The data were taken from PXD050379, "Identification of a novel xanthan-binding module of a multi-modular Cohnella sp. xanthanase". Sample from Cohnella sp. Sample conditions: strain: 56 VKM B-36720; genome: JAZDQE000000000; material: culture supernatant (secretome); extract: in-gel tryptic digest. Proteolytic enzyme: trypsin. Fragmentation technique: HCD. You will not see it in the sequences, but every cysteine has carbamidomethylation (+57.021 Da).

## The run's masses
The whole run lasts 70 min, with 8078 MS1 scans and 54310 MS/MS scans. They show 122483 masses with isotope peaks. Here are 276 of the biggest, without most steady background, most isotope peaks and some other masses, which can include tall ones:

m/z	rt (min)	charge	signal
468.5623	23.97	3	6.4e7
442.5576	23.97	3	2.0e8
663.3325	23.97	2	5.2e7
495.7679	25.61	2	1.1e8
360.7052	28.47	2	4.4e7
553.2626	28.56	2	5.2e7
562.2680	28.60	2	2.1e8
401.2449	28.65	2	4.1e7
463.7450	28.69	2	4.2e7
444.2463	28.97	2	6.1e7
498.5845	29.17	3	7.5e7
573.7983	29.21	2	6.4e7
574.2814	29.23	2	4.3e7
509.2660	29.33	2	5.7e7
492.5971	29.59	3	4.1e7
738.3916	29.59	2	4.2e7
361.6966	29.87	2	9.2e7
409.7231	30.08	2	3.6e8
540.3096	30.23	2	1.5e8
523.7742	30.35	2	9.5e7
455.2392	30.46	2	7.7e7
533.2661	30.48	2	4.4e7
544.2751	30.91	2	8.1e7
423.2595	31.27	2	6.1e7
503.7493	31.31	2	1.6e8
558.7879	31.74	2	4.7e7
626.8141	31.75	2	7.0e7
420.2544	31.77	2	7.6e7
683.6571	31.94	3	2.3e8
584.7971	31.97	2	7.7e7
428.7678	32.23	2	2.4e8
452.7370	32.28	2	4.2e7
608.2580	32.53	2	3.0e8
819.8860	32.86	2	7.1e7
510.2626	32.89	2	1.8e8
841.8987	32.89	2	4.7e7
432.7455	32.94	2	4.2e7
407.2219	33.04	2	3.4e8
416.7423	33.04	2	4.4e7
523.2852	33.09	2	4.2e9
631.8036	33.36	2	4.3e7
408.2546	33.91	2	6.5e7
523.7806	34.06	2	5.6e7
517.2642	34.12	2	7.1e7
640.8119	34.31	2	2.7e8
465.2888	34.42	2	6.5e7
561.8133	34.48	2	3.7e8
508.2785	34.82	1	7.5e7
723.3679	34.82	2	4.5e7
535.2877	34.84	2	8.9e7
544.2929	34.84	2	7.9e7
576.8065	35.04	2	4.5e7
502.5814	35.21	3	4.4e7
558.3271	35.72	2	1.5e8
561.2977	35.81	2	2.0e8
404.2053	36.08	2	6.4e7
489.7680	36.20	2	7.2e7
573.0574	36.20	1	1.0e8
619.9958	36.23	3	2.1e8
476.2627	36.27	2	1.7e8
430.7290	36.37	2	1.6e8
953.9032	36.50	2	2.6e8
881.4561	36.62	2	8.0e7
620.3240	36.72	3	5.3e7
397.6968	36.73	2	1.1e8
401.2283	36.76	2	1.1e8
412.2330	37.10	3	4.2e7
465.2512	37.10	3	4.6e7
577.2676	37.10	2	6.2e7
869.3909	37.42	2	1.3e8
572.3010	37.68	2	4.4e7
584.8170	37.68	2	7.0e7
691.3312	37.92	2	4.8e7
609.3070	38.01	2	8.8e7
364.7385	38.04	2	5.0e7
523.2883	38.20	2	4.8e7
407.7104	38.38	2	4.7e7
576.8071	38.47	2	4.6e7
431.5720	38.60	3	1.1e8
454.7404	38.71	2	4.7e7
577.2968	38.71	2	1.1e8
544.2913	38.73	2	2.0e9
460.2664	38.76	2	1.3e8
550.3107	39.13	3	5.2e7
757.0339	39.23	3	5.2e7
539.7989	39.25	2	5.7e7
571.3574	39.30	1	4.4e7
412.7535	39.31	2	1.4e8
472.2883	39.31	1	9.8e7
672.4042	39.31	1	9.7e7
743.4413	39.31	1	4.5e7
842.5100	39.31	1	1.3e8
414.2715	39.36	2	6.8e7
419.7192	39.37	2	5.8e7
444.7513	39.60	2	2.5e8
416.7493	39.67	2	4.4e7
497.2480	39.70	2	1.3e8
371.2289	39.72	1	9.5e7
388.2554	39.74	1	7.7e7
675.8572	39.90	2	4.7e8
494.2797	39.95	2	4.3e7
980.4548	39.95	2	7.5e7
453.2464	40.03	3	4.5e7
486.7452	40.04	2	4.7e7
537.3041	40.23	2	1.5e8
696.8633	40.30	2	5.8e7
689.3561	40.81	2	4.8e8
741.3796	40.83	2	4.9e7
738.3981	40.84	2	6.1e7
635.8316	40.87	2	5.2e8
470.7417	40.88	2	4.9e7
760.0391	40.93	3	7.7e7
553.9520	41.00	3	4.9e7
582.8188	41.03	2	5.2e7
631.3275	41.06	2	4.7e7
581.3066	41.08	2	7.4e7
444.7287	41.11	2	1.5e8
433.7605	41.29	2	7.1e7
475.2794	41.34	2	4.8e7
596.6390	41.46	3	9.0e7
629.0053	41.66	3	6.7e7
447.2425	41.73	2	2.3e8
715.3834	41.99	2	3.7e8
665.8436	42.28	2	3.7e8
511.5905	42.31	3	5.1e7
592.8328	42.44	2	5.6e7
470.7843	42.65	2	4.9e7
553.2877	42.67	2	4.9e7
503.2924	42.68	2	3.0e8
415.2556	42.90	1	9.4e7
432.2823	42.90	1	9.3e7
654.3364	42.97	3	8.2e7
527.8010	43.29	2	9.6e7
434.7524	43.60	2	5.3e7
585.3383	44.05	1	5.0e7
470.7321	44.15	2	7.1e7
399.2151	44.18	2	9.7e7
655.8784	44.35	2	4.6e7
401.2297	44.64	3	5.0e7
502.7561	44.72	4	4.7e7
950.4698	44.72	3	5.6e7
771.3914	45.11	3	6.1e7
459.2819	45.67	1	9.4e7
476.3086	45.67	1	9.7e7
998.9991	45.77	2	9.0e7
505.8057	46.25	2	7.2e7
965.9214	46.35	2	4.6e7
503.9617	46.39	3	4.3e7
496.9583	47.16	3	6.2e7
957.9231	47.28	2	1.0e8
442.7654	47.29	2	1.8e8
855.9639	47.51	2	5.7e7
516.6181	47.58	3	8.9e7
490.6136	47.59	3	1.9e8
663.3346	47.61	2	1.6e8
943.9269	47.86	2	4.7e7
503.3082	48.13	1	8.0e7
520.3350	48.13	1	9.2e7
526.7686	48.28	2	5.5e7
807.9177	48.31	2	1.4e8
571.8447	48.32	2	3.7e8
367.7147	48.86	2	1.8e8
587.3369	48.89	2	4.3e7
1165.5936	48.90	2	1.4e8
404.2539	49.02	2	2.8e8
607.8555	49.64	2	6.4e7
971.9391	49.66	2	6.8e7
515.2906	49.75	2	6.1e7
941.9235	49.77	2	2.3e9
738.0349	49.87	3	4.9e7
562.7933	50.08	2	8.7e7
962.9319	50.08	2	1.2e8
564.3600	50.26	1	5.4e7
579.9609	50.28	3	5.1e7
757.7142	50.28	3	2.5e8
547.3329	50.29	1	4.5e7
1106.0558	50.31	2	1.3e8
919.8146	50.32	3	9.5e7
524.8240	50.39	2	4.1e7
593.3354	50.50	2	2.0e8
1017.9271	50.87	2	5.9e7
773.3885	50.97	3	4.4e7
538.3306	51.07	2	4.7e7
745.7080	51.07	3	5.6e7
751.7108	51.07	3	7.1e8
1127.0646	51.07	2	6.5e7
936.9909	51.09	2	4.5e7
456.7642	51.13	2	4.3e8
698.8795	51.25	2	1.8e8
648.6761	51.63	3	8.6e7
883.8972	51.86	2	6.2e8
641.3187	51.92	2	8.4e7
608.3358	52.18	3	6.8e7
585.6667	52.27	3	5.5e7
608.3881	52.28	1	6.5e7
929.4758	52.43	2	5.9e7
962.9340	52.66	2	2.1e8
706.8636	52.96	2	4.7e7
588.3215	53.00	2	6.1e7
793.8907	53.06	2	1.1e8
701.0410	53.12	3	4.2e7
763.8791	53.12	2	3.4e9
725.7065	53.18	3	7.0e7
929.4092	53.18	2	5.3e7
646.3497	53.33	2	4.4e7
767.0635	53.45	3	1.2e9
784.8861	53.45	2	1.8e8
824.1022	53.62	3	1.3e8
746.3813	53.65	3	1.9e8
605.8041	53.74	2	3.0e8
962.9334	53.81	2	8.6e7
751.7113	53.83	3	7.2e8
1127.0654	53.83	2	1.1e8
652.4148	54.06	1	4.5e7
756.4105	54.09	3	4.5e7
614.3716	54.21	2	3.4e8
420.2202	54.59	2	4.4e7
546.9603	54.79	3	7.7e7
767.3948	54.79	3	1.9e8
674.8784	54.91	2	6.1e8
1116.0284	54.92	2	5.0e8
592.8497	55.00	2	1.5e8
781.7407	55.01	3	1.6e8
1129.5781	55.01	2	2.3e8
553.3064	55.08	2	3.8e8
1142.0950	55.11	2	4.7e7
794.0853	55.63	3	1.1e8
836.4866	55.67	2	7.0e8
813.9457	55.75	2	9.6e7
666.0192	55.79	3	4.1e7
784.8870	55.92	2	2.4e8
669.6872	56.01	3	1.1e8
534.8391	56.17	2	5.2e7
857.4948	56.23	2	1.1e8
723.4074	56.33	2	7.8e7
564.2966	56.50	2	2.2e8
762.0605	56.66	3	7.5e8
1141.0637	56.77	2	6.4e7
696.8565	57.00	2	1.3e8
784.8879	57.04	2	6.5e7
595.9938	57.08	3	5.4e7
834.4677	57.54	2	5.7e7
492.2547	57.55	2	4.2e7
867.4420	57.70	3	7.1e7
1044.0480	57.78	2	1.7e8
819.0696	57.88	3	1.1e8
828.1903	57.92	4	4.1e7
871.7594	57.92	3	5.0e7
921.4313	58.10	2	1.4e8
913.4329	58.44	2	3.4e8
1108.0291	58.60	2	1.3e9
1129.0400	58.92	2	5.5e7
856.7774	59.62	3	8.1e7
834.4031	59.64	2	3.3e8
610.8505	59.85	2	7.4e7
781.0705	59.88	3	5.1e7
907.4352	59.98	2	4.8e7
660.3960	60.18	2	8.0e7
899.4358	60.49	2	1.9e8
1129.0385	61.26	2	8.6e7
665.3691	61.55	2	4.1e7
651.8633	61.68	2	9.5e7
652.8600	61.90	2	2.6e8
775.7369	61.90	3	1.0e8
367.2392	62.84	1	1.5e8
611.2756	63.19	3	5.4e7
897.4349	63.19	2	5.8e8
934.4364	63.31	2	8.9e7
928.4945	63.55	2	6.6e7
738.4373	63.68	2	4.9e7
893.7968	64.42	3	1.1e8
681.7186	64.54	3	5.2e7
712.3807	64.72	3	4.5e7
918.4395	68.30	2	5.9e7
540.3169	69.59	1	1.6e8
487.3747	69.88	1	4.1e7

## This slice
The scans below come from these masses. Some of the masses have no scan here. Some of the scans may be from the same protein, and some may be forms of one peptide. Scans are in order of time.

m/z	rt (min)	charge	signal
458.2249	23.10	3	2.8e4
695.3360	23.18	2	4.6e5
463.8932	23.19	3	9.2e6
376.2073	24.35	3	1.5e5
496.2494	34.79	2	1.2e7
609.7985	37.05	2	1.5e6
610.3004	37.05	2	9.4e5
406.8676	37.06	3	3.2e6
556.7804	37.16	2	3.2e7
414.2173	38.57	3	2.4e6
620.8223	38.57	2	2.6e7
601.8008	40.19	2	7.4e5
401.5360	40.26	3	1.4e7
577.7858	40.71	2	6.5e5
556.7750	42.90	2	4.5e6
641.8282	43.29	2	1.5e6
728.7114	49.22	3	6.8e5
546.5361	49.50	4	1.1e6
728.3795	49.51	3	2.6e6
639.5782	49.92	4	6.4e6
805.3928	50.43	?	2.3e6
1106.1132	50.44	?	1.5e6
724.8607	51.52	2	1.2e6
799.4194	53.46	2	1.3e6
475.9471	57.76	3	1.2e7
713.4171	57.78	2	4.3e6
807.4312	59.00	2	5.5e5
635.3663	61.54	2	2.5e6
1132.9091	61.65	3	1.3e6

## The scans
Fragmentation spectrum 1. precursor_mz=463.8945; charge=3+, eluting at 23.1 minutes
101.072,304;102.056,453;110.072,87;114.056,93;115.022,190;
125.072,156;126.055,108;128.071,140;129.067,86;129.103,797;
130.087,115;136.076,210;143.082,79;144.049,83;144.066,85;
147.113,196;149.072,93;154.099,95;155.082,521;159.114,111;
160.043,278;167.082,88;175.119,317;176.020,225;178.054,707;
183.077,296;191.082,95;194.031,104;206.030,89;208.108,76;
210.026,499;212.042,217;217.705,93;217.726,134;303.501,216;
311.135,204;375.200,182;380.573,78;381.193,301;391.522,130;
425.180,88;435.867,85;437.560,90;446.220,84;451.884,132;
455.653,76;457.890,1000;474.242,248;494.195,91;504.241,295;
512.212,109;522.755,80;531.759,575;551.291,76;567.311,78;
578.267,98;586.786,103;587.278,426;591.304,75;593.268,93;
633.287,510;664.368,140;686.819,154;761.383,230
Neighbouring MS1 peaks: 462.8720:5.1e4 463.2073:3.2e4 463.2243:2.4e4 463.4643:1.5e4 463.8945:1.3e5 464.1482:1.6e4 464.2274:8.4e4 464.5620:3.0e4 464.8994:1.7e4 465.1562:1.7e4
Candidates:
1. QAQDSVKEEAER (prob. 99%)
Protein: Small ribosomal subunit protein uS2 (rpsB, A0ABT6THJ5, Cohnella hashimotonis)
Fragment ions:
101.07: a1
102.06: Imm-E
175.12: y1
183.08: b2-NH3
311.14: b3-NH3
375.20: y3
381.19: y6 2+
425.18: b4-H2O
457.89: parent-H2O 3+
474.24: y8 2+
504.24: y4
512.21: b5-H2O
522.76: y9-H2O 2+
531.76: y9 2+
586.79: y10-H2O 2+
587.28: y10-NH3 2+
633.29: y5
761.38: y6

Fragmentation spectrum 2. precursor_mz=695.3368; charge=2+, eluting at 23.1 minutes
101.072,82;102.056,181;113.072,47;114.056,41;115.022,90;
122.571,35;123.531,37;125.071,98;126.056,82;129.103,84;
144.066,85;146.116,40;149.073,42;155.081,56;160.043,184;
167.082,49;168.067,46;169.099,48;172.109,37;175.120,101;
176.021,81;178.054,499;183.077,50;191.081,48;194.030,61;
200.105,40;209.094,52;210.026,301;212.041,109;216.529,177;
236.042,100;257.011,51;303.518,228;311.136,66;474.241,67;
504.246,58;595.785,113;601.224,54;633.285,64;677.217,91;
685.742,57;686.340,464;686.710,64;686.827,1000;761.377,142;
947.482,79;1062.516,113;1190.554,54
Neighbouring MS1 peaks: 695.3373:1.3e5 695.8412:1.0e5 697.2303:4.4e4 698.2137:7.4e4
The same neutral mass as scan 1, in a different charge state and at about the same time. The peaks in common include that scan's y1, y4, y5, y6 and y8 2+.
Candidates:
1. QAQDSVKEEAER (prob. 99%)
Protein: Small ribosomal subunit protein uS2 (rpsB, A0ABT6THJ5, Cohnella hashimotonis)
Fragment ions:
101.07: a1
102.06: Imm-E
172.11: a2
175.12: y1
183.08: b2-NH3
200.11: b2
311.14: b3-NH3
474.24: y8 2+
504.25: y4
595.79: y10 2+
633.29: y5
686.34: parent-H2O 2+
686.83: parent-NH3 2+
761.38: y6
947.48: y8
1062.52: y9
1190.55: y10

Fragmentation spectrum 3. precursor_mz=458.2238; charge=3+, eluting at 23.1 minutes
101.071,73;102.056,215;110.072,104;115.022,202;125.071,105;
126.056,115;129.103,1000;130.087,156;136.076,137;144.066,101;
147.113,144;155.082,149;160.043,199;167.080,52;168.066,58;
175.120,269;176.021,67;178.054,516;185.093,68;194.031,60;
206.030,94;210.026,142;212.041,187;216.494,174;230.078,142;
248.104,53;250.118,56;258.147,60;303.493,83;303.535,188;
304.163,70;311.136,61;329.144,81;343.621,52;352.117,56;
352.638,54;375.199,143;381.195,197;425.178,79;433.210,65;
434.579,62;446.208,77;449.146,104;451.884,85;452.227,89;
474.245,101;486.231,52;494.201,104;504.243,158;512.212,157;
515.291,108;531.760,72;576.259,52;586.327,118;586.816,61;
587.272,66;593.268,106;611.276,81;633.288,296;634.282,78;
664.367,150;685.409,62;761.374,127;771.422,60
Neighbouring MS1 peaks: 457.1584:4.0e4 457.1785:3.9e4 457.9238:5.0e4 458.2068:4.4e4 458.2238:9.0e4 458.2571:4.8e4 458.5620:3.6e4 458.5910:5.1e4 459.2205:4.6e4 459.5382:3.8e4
Against scan 2, this peptide measures about 17.01 Da lighter. Recurring here: that scan's y1, y4, y5, y6 and y8 2+.
Candidates:
1. [Gln->pyro-Glu]-QAQDSVKEEAER (prob. 90%)
Protein: Small ribosomal subunit protein uS2 (rpsB, A0ABT6THJ5, Cohnella hashimotonis)
Fragment ions:
101.07: Imm-Q
102.06: Imm-E
155.08: a2
175.12: y1
304.16: y2
311.14: b3
375.20: y3
381.20: y6 2+
474.25: y8 2+
486.23: y4-H2O
504.24: y4
531.76: y9 2+
587.27: y10-NH3 2+
633.29: y5
761.37: y6

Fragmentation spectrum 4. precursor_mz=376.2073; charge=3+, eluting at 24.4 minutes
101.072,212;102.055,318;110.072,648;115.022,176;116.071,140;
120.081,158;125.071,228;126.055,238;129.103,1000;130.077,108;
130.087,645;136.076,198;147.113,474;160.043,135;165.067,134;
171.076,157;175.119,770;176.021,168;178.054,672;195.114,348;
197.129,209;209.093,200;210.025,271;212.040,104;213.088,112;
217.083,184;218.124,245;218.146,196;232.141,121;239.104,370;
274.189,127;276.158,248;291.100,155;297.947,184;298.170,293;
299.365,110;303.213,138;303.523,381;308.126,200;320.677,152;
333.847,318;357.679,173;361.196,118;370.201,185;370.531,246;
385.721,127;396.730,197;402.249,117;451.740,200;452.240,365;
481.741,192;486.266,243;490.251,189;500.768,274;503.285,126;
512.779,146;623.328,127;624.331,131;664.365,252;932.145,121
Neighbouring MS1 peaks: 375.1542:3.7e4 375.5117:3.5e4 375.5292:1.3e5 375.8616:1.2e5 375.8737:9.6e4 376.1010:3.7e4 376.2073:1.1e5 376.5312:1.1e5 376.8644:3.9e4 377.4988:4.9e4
Candidates:
1. TDRLHQLDK via the M+1 peak (prob. 98%)
Protein: Small ribosomal subunit protein uS2 (rpsB, A0ABT6THJ5, Cohnella hashimotonis)
Fragment ions:
101.07: Imm-Q
110.07: Imm-H
129.10: y1-H2O
130.09: y1-NH3
147.11: y1
217.08: b2
320.68: y5 2+
370.20: parent-NH3 3+
370.53: parent-NH3 3+ iso1
481.74: b8-NH3 2+
486.27: b4
490.25: b8 2+
503.29: y4
512.78: y8 2+
623.33: b5
624.33: b5 iso1

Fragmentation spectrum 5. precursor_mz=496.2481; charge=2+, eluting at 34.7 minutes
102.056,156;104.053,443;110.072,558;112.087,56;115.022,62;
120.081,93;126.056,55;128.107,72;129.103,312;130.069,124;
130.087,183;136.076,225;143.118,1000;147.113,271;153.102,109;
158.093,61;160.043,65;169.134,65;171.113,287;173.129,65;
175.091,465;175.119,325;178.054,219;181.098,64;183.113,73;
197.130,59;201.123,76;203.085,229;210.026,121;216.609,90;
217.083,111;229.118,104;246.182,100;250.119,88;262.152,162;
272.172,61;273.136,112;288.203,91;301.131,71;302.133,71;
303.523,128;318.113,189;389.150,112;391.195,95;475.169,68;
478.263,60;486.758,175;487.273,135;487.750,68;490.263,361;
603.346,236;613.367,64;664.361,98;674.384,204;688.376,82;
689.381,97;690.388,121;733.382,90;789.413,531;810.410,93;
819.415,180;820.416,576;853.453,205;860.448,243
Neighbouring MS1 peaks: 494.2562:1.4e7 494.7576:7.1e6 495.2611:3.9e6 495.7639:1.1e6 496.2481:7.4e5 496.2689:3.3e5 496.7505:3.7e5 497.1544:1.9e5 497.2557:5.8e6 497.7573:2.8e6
Candidates:
1. MADAIVESR (prob. 99%)
Protein: Small ribosomal subunit protein uS2 (rpsB, A0ABT6THJ5, Cohnella hashimotonis)
Fragment ions:
102.06: Imm-E
104.05: Imm-M
112.09: Imm-R-NH3
158.09: y1-NH3
175.09: a2
175.12: y1
203.09: b2
262.15: y2
318.11: b3
389.15: b4
391.20: y3
490.26: y4
603.35: y5
674.38: y6
789.41: y7
860.45: y8

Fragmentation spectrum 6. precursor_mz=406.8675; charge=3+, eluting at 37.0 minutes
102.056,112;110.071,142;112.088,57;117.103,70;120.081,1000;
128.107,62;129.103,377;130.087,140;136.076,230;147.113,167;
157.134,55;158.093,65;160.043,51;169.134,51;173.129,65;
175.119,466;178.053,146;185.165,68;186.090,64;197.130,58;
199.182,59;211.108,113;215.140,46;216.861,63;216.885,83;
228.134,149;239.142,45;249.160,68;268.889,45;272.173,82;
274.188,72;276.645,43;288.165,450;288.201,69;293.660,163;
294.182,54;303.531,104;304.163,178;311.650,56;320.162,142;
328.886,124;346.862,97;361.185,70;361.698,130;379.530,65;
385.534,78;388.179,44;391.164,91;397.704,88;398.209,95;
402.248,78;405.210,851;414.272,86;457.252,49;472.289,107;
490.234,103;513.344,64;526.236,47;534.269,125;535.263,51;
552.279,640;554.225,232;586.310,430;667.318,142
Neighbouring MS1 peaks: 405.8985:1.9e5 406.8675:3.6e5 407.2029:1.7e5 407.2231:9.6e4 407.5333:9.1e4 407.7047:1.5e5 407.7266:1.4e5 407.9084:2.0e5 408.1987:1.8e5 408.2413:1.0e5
Candidates:
1. M[Oxidation]DKYIFTER (prob. 99%)
Protein: Small ribosomal subunit protein uS2 (rpsB, A0ABT6THJ5, Cohnella hashimotonis)
Fragment ions:
102.06: Imm-E
112.09: Imm-R-NH3
120.08: Imm-F
136.08: Imm-Y
158.09: y1-NH3
175.12: y1
276.65: y4 2+
304.16: y2
385.53: parent-CH4SO 3+
388.18: y3-NH3
391.16: b3
405.21: y3
490.23: b4-CH4SO
526.24: a4
534.27: y4-H2O
552.28: y4
554.23: b4
667.32: b5

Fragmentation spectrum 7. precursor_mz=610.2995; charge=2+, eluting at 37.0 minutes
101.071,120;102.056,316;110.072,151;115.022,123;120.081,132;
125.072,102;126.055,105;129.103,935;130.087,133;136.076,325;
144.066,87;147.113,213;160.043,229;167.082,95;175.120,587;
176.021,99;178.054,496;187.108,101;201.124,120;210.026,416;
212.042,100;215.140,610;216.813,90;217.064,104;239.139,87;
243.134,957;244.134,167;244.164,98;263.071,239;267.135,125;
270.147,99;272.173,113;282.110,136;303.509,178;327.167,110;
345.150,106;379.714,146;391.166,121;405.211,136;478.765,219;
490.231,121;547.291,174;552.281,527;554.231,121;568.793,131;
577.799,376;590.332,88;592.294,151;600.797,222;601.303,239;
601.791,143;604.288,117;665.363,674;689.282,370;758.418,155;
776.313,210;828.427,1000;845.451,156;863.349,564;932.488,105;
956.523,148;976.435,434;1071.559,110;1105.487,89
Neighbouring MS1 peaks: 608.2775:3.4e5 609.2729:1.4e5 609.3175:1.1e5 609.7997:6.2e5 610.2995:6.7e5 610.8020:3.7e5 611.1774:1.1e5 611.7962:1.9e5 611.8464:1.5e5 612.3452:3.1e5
Candidates:
1. M[Oxidation]DKYIFTER via the M+1 peak (prob. 99%)
Protein: Small ribosomal subunit protein uS2 (rpsB, A0ABT6THJ5, Cohnella hashimotonis)
Fragment ions:
102.06: Imm-E
120.08: Imm-F
136.08: Imm-Y
175.12: y1
263.07: b2
327.17: b3-CH4SO
391.17: b3
405.21: y3
478.77: y7 2+
490.23: b4-CH4SO
552.28: y4
554.23: b4
577.80: parent-CH4SO 2+
600.80: parent-H2O 2+
601.30: parent-H2O 2+ iso1
665.36: y5
828.43: y6
956.52: y7
1071.56: y8

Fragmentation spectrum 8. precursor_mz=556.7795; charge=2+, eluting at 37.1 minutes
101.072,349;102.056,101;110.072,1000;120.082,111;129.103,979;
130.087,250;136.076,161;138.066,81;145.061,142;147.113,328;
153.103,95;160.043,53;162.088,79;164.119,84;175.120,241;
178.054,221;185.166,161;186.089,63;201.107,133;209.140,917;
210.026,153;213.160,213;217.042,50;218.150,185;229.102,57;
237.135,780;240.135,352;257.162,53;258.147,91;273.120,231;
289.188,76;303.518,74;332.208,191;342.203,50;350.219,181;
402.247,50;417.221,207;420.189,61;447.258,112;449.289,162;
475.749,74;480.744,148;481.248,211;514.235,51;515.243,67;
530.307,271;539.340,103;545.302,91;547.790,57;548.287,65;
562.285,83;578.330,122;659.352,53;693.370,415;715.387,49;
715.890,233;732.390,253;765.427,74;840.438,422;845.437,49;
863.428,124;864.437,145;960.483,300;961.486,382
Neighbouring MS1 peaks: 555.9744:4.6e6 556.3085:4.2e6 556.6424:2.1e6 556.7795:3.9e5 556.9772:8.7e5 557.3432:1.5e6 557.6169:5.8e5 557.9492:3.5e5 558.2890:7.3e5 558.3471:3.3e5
Candidates:
1. SGQFYINQR (prob. 99%)
Protein: Small ribosomal subunit protein uS2 (rpsB, A0ABT6THJ5, Cohnella hashimotonis)
Fragment ions:
101.07: Imm-Q
120.08: Imm-F
136.08: Imm-Y
145.06: b2
175.12: y1
273.12: b3
417.22: y3
420.19: b4
530.31: y4
693.37: y5
840.44: y6

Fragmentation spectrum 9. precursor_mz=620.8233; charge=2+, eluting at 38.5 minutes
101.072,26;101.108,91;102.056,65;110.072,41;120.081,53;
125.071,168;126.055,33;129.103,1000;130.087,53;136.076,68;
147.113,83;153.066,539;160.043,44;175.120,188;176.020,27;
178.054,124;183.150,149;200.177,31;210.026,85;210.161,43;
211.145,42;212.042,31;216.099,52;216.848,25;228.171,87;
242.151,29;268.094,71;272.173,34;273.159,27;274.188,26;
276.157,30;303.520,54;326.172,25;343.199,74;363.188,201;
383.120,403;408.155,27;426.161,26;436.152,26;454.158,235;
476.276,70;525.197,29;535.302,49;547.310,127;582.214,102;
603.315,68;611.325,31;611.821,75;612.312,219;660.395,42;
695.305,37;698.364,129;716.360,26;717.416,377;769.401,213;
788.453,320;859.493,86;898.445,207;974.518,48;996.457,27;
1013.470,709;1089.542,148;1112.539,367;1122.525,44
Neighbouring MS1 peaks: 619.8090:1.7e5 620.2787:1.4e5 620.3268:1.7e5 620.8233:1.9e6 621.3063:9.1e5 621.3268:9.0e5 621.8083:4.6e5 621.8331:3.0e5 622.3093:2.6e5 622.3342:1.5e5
Candidates:
1. KVDEAYNFVR (prob. 99%)
Protein: Small ribosomal subunit protein uS2 (rpsB, A0ABT6THJ5, Cohnella hashimotonis)
Fragment ions:
101.11: a1
102.06: Imm-E
120.08: Imm-F
136.08: Imm-Y
175.12: y1
200.18: a2
210.16: b2-H2O
211.15: b2-NH3
228.17: b2
274.19: y2
326.17: b3-NH3
343.20: b3
535.30: y4
611.82: parent-H2O 2+
612.31: parent-NH3 2+
698.36: y5
769.40: y6
898.45: y7
1013.47: y8
1112.54: y9

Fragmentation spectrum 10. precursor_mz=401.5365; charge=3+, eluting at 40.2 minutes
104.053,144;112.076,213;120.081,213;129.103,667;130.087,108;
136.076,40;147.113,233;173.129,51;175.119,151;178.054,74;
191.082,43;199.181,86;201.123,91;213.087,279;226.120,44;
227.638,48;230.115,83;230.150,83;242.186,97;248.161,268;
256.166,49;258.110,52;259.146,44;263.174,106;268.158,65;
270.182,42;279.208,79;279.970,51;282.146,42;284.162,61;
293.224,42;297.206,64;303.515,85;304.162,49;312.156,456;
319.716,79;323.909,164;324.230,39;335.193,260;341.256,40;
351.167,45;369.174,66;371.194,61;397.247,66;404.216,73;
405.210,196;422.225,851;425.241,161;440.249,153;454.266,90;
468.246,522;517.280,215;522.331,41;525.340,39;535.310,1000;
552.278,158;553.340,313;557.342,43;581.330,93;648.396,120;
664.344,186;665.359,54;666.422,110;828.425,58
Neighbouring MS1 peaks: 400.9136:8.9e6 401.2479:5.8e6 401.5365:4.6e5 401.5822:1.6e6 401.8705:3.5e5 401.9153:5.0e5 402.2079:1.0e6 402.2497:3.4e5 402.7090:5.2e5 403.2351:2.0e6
Relative to scan 6, this peptide measures about 15.99 Da lighter. Shared peaks include that scan's y1, y2, y3 and y4.
Candidates:
1. MDKYIFTER (prob. 90%)
Protein: Small ribosomal subunit protein uS2 (rpsB, A0ABT6THJ5, Cohnella hashimotonis)
Fragment ions:
104.05: Imm-M
120.08: Imm-F
136.08: Imm-Y
175.12: y1
304.16: y2
405.21: y3
552.28: y4
665.36: y5
828.43: y6

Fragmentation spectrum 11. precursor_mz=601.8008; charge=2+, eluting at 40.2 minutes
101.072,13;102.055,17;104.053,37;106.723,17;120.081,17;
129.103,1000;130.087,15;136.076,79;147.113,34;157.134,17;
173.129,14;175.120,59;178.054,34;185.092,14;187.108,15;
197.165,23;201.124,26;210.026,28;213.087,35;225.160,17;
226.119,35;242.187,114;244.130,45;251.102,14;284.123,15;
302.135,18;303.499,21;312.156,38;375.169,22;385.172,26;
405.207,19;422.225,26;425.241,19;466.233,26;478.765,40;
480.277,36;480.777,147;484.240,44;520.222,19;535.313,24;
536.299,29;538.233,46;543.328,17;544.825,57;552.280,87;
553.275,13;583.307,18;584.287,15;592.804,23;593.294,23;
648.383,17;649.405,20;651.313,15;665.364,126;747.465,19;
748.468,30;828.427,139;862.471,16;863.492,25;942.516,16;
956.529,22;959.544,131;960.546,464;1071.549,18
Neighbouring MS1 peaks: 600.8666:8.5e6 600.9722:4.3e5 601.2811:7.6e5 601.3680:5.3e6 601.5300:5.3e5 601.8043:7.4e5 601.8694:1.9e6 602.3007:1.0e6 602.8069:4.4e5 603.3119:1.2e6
Same neutral mass as scan 10, at another charge and at about the same time. Recurring here: that scan's y1, y3, y4, y5 and y6.
Candidates:
1. MDKYIFTER (prob. 99%)
Protein: Small ribosomal subunit protein uS2 (rpsB, A0ABT6THJ5, Cohnella hashimotonis)
Fragment ions:
102.06: Imm-E
104.05: Imm-M
120.08: Imm-F
136.08: Imm-Y
175.12: y1
375.17: b3
405.21: y3
478.77: y7 2+
520.22: b4-H2O
538.23: b4
552.28: y4
593.29: parent-NH3 2+
651.31: b5
665.36: y5
828.43: y6
956.53: y7
1071.55: y8

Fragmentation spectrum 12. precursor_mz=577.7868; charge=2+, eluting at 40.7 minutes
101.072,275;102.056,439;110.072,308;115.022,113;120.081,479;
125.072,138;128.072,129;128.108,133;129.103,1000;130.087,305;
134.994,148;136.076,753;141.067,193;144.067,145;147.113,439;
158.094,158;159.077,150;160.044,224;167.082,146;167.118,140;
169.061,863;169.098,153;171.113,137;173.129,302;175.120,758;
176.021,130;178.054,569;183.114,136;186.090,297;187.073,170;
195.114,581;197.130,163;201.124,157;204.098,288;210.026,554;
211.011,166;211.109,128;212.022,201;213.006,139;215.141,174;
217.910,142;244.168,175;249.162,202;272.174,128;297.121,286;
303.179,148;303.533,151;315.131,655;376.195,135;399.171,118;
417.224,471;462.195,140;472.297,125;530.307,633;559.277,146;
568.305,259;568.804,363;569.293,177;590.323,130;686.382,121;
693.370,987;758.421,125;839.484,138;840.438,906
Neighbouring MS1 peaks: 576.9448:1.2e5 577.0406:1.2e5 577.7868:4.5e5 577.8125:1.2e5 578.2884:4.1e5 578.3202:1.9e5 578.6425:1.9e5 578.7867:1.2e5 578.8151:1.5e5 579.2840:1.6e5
Relative to scan 8, the neutral mass is about 42.01 Da heavier. The peaks in common include that scan's y1, y3, y4, y5 and y6. Moved by the same mass: that scan's b2 to 187.07, b3 to 315.13.
Candidates:
1. [Acetyl]-SGQFYINQR (prob. 90%)
Protein: Small ribosomal subunit protein uS2 (rpsB, A0ABT6THJ5, Cohnella hashimotonis)
Fragment ions:
101.07: Imm-Q
102.06: a1
120.08: Imm-F
136.08: Imm-Y
158.09: y1-NH3
159.08: a2
169.06: b2-H2O
175.12: y1
186.09: internal-GQ
187.07: b2
297.12: b3-H2O
303.18: y2
315.13: b3
417.22: y3
530.31: y4
693.37: y5
840.44: y6

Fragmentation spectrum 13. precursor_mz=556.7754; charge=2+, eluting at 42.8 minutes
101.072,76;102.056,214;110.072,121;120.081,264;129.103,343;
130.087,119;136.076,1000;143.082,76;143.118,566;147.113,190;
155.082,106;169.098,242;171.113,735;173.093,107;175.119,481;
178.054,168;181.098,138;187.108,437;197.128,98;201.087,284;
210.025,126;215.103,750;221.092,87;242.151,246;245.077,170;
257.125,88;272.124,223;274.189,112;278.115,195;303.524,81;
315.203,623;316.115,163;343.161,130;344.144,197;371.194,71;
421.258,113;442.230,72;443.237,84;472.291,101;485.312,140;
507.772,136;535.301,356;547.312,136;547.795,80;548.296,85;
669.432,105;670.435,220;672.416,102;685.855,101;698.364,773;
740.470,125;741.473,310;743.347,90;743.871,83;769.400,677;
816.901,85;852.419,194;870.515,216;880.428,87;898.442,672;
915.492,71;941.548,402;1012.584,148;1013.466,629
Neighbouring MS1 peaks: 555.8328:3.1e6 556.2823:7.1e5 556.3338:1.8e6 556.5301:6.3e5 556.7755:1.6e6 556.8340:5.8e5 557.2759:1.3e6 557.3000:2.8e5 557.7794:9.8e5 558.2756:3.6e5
Compared with scan 9, the neutral mass is about 128.10 Da lighter. The peaks in common include scan 9's y1, y2, y4, y5, y6, y7 and y8. Moved by the same mass: scan 9's b3 to 215.10 (b2 here).
Candidates:
1. VDEAYNFVR (prob. 99%)
Protein: Small ribosomal subunit protein uS2 (rpsB, A0ABT6THJ5, Cohnella hashimotonis)
Fragment ions:
102.06: Imm-E
120.08: Imm-F
136.08: Imm-Y
173.09: internal-EA-CO
175.12: y1
187.11: a2
201.09: internal-EA
215.10: b2
245.08: internal-DE
274.19: y2
278.12: internal-YN
316.12: internal-DEA
344.14: b3
421.26: y3
535.30: y4
698.36: y5
769.40: y6
880.43: y7-H2O
898.44: y7
1013.47: y8

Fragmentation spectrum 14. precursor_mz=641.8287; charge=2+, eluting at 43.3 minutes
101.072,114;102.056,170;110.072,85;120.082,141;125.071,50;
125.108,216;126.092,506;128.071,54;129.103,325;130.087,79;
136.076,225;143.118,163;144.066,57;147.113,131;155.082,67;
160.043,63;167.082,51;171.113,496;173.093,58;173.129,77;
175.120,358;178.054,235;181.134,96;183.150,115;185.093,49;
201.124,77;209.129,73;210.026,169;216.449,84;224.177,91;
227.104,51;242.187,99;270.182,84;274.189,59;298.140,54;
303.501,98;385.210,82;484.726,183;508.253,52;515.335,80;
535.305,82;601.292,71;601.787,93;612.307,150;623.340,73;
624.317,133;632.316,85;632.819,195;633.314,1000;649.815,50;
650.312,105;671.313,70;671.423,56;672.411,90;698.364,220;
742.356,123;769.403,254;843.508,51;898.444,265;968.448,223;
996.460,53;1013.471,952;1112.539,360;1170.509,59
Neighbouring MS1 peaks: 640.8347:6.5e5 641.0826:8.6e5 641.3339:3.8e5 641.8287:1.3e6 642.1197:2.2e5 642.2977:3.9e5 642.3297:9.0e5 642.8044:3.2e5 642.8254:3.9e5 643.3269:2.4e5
Compared with scan 9, this peptide measures about 42.01 Da heavier. The peaks in common include scan 9's y1, y2, y4, y5, y6, y7, y8 and y9. Moved by the same mass: scan 9's b2 to 270.18, b3 to 385.21.
Candidates:
1. [Acetyl]-KVDEAYNFVR (prob. 90%)
Protein: Small ribosomal subunit protein uS2 (rpsB, A0ABT6THJ5, Cohnella hashimotonis)
Fragment ions:
102.06: Imm-E
120.08: Imm-F
136.08: Imm-Y
143.12: a1
171.11: b1
175.12: y1
242.19: a2
270.18: b2
274.19: y2
385.21: b3
535.31: y4
632.82: parent-H2O 2+
633.31: parent-NH3 2+
698.36: y5
769.40: y6
898.44: y7
1013.47: y8
1112.54: y9

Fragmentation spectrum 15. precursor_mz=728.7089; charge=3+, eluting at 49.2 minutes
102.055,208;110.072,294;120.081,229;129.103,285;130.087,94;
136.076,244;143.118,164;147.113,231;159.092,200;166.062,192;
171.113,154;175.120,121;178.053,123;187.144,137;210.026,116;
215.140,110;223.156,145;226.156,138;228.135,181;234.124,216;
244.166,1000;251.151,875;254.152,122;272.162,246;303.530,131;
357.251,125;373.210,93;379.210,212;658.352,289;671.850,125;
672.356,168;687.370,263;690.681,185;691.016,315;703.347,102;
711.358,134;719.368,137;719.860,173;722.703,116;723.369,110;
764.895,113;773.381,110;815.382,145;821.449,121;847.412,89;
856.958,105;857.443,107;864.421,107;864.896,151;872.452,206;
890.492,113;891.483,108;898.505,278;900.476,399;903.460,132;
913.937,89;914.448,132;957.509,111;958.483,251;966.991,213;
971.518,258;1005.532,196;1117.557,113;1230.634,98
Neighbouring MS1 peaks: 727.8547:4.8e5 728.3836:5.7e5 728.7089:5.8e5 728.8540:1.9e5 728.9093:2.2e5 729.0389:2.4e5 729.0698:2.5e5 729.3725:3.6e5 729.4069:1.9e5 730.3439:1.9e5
Candidates:
1. LHQLDKWEQDGTFEVLPK via the M+1 peak (prob. 80%)
2. LHQLDKWEQ[Deamidated]DGTFEVLPK (prob. 5%)
Protein: Small ribosomal subunit protein uS2 (rpsB, A0ABT6THJ5, Cohnella hashimotonis)
Fragment ions (first sequence):
102.06: Imm-E
110.07: Imm-H
120.08: Imm-F
129.10: y1-H2O
130.09: y1-NH3
147.11: y1
159.09: Imm-W
223.16: a2
226.16: y2-H2O
244.17: y2
251.15: b2
357.25: y3
379.21: b3
690.68: y17 3+
691.02: y17 3+ iso1
722.70: parent-NH3 3+
913.94: b15 2+
958.48: y16-NH3 2+
966.99: y16 2+
1005.53: y9

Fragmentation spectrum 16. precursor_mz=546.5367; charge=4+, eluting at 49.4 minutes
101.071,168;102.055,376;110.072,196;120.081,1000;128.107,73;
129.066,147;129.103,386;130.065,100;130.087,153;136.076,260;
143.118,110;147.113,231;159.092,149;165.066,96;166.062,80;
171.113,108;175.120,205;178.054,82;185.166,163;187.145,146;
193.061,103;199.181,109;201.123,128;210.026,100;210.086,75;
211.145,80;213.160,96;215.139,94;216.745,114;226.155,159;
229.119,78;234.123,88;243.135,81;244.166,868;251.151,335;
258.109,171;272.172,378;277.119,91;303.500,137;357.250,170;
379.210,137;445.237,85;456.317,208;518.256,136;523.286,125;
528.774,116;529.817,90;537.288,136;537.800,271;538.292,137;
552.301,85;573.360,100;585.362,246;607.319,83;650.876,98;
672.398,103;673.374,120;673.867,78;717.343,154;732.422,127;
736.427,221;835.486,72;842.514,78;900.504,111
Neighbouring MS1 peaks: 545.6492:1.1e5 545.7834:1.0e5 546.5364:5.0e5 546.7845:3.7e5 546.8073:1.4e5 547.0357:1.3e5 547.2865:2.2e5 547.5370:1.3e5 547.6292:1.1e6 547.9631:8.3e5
Candidates:
1. LHQLDKWEQDGTFEVLPK (prob. 99%)
Protein: Small ribosomal subunit protein uS2 (rpsB, A0ABT6THJ5, Cohnella hashimotonis)
Fragment ions:
101.07: Imm-Q
102.06: Imm-E
110.07: Imm-H
120.08: Imm-F
129.10: y1-H2O
130.09: y1-NH3
147.11: y1
159.09: Imm-W
226.16: y2-H2O
244.17: y2
251.15: b2
357.25: y3
379.21: b3
456.32: y4
585.36: y5
607.32: b5
717.34: b12-H2O 2+

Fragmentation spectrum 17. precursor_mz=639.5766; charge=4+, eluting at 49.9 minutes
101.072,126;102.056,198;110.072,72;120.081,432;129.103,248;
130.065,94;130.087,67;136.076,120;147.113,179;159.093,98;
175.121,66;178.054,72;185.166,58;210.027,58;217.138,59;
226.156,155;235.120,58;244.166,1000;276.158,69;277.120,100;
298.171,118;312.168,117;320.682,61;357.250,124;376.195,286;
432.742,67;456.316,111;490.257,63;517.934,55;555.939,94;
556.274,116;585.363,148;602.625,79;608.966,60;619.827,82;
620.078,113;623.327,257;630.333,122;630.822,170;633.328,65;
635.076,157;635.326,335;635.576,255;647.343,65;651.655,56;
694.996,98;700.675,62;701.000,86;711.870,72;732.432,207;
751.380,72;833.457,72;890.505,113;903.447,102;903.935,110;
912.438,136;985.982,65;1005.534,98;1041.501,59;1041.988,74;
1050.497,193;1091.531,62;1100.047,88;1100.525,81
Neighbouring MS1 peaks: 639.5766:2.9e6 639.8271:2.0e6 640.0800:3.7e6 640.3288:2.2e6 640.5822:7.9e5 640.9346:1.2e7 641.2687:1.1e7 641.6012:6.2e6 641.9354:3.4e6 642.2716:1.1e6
Against scan 16, this peptide measures about 372.16 Da heavier. The peaks in common include that scan's y1, y2, y3, y4 and y5. Moved by the same mass: scan 16's b3 to 751.38 (b6 here).
Candidates:
1. TDRLHQLDKWEQDGTFEVLPK (prob. 99%)
Protein: Small ribosomal subunit protein uS2 (rpsB, A0ABT6THJ5, Cohnella hashimotonis)
Fragment ions:
101.07: Imm-Q
102.06: Imm-E
110.07: Imm-H
120.08: Imm-F
129.10: y1-H2O
130.09: y1-NH3
147.11: y1
159.09: Imm-W
226.16: y2-H2O
235.12: b4-NH3 2+
244.17: y2
277.12: internal-FE
312.17: b5 2+
357.25: y3
376.20: b6 2+
432.74: b7 2+
456.32: y4
490.26: b8 2+
555.94: b13 3+
556.27: b13 3+ iso1
585.36: y5
623.33: b5
635.08: parent-H2O 4+
635.33: parent-NH3 4+
635.58: parent-NH3 4+ iso1
647.34: b10 2+
700.68: b17 3+
711.87: b11 2+
732.43: y6
751.38: b6
890.51: y8
903.45: b15-H2O 2+
903.94: b15-NH3 2+
912.44: b15 2+
985.98: b16 2+
1005.53: y9
1041.50: b17-H2O 2+
1041.99: b17-NH3 2+
1050.50: b17 2+
1091.53: b18-NH3 2+
1100.05: b18 2+

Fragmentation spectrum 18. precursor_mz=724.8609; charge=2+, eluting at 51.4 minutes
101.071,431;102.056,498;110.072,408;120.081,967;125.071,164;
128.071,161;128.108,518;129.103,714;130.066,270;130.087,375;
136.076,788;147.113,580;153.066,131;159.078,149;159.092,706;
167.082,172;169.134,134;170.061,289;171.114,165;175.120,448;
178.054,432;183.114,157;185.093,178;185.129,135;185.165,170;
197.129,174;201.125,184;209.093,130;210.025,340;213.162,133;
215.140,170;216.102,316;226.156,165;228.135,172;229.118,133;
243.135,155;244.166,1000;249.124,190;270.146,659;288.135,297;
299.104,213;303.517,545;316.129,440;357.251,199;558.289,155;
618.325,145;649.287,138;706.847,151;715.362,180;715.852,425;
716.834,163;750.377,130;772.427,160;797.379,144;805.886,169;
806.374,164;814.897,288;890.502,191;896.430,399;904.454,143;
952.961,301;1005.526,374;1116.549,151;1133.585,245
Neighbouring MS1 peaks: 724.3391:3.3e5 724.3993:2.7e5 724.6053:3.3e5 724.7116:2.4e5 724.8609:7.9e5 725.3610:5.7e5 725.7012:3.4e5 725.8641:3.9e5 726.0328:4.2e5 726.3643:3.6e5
Relative to scan 16, this peptide measures about 734.41 Da lighter. Shared peaks include scan 16's y1, y2 and y3.
Candidates:
1. WEQDGTFEVLPK (prob. 99%)
Protein: Small ribosomal subunit protein uS2 (rpsB, A0ABT6THJ5, Cohnella hashimotonis)
Fragment ions:
101.07: Imm-Q
102.06: Imm-E
120.08: Imm-F
129.10: y1-H2O
130.09: y1-NH3
147.11: y1
159.09: Imm-W
226.16: y2-H2O
244.17: y2
288.14: a2
316.13: b2
357.25: y3
558.29: y10-H2O 2+
715.85: parent-H2O 2+
890.50: y8
1005.53: y9
1133.59: y10

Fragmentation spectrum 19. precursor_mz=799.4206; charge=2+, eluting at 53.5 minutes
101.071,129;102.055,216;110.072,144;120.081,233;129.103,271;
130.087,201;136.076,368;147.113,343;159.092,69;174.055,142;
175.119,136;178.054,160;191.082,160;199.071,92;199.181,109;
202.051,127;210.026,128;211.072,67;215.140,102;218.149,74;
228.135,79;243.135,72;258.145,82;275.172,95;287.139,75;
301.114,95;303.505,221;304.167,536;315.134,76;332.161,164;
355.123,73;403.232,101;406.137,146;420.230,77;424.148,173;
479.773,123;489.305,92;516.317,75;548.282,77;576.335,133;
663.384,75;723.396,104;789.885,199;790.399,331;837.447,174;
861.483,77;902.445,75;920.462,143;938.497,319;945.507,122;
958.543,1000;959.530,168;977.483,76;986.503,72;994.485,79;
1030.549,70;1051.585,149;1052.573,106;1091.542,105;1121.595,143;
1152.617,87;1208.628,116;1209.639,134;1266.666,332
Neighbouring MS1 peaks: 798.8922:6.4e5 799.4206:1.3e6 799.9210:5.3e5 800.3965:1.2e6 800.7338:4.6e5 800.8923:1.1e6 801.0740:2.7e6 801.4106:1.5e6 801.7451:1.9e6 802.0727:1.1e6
Candidates:
1. W[Dioxidation]LGGTLTNFSTIQK (prob. 90%)
Protein: Small ribosomal subunit protein uS2 (rpsB, A0ABT6THJ5, Cohnella hashimotonis)
Fragment ions:
101.07: Imm-Q
120.08: Imm-F
129.10: y1-H2O
130.09: y1-NH3
147.11: y1
159.09: Imm-W
191.08: a1
228.14: internal-LGG
258.15: y2-NH3
275.17: y2
304.17: a2
332.16: b2
489.31: y4
576.34: y5
723.40: y6
790.40: parent-H2O 2+
837.45: y7
938.50: y8
1051.59: y9
1152.62: y10
1209.64: y11
1266.67: y12

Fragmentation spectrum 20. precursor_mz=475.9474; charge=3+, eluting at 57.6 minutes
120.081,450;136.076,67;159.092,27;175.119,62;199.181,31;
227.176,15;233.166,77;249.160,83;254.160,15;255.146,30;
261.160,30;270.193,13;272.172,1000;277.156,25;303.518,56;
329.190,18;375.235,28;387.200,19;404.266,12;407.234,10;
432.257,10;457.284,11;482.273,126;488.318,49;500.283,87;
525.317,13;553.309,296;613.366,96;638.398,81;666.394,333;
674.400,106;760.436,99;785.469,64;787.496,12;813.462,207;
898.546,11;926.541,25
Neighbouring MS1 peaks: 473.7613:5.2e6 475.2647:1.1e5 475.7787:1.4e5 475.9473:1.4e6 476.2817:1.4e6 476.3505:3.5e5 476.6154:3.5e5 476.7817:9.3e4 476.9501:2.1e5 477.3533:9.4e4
Candidates:
1. RLPDALFIIDPR (prob. 99%)
Protein: Small ribosomal subunit protein uS2 (rpsB, A0ABT6THJ5, Cohnella hashimotonis)
Fragment ions:
120.08: Imm-F
175.12: y1
199.18: internal-II-CO
227.18: internal-II
233.17: internal-LF-CO
254.16: y2-H2O
255.15: y2-NH3
261.16: internal-LF
270.19: b2
272.17: y2
277.16: b5 2+
387.20: y3
407.23: b7 2+
482.27: b4
500.28: y4
525.32: a5
553.31: b5
613.37: y5
638.40: a6
666.39: b6
760.44: y6
785.47: a7
813.46: b7
898.55: a8
926.54: b8

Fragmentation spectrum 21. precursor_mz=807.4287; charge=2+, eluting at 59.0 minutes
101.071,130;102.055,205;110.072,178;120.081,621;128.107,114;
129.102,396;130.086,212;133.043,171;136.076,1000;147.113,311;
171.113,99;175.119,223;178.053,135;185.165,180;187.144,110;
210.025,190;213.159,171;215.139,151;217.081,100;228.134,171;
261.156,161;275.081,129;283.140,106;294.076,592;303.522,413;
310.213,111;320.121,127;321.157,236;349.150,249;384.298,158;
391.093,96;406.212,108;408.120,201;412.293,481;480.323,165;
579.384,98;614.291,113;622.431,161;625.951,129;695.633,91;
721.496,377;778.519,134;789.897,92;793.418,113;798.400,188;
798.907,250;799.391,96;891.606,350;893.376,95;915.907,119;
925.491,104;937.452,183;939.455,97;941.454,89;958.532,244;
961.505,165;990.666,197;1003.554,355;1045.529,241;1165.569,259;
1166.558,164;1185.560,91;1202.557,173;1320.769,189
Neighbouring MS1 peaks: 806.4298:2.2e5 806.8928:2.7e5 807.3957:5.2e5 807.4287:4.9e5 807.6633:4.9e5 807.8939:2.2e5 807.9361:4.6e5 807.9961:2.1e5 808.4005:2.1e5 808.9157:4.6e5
Candidates:
1. KLGIPIVGIVDTNCD (prob. 99%)
Protein: Small ribosomal subunit protein uS2 (rpsB, A0ABT6THJ5, Cohnella hashimotonis)
Fragment ions:
133.04: Imm-C(cam)
294.08: y2
310.21: internal-PIV
384.30: a4
391.09: y3-NH3
408.12: y3
412.29: b4
579.38: internal-PIVGIV
622.43: b6
721.50: b7
778.52: b8
798.91: parent-NH3 2+
891.61: b9
893.38: y8
990.67: b10
1185.56: y11-NH3
1202.56: y11
1320.77: b13

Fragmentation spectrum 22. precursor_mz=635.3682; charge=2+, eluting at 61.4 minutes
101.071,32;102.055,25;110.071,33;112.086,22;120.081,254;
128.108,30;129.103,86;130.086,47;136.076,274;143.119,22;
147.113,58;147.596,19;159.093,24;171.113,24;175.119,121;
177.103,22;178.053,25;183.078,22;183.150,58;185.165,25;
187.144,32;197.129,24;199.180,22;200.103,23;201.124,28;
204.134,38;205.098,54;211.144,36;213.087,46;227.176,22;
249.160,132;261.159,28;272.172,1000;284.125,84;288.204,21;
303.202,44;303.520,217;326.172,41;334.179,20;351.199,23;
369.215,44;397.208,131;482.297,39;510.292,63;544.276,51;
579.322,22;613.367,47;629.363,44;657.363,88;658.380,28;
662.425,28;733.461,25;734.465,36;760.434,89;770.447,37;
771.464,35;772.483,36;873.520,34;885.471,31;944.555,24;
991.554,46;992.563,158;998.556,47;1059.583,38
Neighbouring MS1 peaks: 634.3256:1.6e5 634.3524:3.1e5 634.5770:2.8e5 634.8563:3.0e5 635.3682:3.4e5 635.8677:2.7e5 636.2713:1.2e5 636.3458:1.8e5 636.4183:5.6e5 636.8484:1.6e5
Relative to scan 20, the neutral mass is about 156.10 Da lighter. Recurring here: scan 20's y1, y2, y5 and y6. Shifted by that mass: that scan's b4 to 326.17 (b3 here), b5 to 397.21 (b4 here), b6 to 510.29 (b5 here), b7 to 657.36 (b6 here), b8 to 770.45 (b7 here).
Candidates:
1. LPDALFIIDPR (prob. 98%)
Protein: Small ribosomal subunit protein uS2 (rpsB, A0ABT6THJ5, Cohnella hashimotonis)
Fragment ions:
112.09: Imm-R-NH3
120.08: Imm-F
175.12: y1
183.15: a2
199.18: internal-II-CO
211.14: b2
213.09: internal-PD
227.18: internal-II
261.16: internal-LF
272.17: y2
284.13: internal-PDA
326.17: b3
369.22: a4
397.21: b4
482.30: a5
510.29: b5
544.28: internal-PDALF
613.37: y5
629.36: a6
657.36: b6
760.43: y6
770.45: b7
873.52: y7
944.56: y8
998.56: b9
1059.58: y9

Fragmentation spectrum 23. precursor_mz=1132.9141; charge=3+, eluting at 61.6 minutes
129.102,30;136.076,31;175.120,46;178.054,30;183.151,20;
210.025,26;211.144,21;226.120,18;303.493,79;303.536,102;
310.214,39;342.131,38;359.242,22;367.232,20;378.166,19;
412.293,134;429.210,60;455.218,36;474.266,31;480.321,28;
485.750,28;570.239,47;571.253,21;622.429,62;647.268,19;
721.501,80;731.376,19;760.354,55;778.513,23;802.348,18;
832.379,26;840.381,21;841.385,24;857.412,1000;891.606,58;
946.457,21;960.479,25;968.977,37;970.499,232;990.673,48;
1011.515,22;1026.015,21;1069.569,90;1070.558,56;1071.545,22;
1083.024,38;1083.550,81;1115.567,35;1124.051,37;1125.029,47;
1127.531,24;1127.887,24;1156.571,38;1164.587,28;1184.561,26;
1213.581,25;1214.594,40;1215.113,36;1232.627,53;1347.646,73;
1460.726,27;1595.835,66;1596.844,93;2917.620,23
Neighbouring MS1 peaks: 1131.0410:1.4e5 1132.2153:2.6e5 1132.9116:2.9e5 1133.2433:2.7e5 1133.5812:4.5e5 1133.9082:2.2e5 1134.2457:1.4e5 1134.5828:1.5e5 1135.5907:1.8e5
Compared with scan 21, the neutral mass is about 1782.88 Da heavier. The peaks in common include that scan's b4, b6, b7, b8, b9 and b10.
Candidates:
1. KLGIPIVGIVDTNCDPDEIDYVIPGNDDAIR (prob. 99%)
Protein: Small ribosomal subunit protein uS2 (rpsB, A0ABT6THJ5, Cohnella hashimotonis)
Fragment ions:
136.08: Imm-Y
175.12: y1
183.15: internal-IP-CO
211.14: internal-IP
310.21: internal-PIV
342.13: internal-PDE
359.24: y3
367.23: internal-PIVG
378.17: internal-DYV
412.29: b4
429.21: y8 2+
455.22: internal-PDEI
474.27: y4
480.32: internal-PIVGI
485.75: y9 2+
570.24: internal-PDEID
622.43: b6
721.50: b7
760.35: y7
778.51: b8
840.38: y8-NH3
857.41: y8
891.61: b9
960.48: b18-NH3 2+
968.98: b18 2+
970.50: y9
990.67: b10
1069.57: y10
1083.02: b20 2+
1164.59: b21 2+
1214.59: y11-H2O
1232.63: y11
1347.65: y12
1460.73: y13
1595.84: b15
1596.84: b15 iso1

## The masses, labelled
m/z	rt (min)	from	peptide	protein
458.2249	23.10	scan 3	[Gln->pyro-Glu]-QAQDSVKEEAER	rpsB
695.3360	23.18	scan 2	QAQDSVKEEAER	rpsB
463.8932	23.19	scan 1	QAQDSVKEEAER	rpsB
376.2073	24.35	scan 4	TDRLHQLDK via the M+1 peak	rpsB
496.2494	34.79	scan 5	MADAIVESR	rpsB
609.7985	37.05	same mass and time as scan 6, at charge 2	M[Oxidation]DKYIFTER	rpsB
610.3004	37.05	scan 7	M[Oxidation]DKYIFTER via the M+1 peak	rpsB
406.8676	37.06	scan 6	M[Oxidation]DKYIFTER	rpsB
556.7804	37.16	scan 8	SGQFYINQR	rpsB
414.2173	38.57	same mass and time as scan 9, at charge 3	KVDEAYNFVR	rpsB
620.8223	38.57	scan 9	KVDEAYNFVR	rpsB
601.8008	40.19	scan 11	MDKYIFTER	rpsB
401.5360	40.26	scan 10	MDKYIFTER	rpsB
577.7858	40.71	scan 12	[Acetyl]-SGQFYINQR	rpsB
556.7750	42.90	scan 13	VDEAYNFVR	rpsB
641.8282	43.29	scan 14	[Acetyl]-KVDEAYNFVR	rpsB
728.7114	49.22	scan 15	LHQLDKWEQDGTFEVLPK via the M+1 peak (uncertain)	rpsB
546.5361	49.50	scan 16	LHQLDKWEQDGTFEVLPK	rpsB
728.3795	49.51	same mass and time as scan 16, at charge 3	LHQLDKWEQDGTFEVLPK	rpsB
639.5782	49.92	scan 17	TDRLHQLDKWEQDGTFEVLPK	rpsB
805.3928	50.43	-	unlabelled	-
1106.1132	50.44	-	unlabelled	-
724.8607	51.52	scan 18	WEQDGTFEVLPK	rpsB
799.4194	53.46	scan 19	W[Dioxidation]LGGTLTNFSTIQK	rpsB
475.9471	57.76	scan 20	RLPDALFIIDPR	rpsB
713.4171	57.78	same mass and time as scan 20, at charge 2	RLPDALFIIDPR	rpsB
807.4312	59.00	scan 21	KLGIPIVGIVDTNCD	rpsB
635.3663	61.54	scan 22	LPDALFIIDPR	rpsB
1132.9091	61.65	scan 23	KLGIPIVGIVDTNCDPDEIDYVIPGNDDAIR	rpsB

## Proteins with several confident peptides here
- Scans 1, 2, 3, 4, 5, 6, 7, 8, 9, 10, 11, 12, 13, 14, 15, 16, 17, 18, 19, 20, 21, 22 and 23: 15 peptides of Small ribosomal subunit protein uS2 (rpsB, A0ABT6THJ5, Cohnella hashimotonis). These scans cover residues 27-35, 49-58, 75-109, 111-131, 156-167, 178-208 and 217-225 of its 232 residues.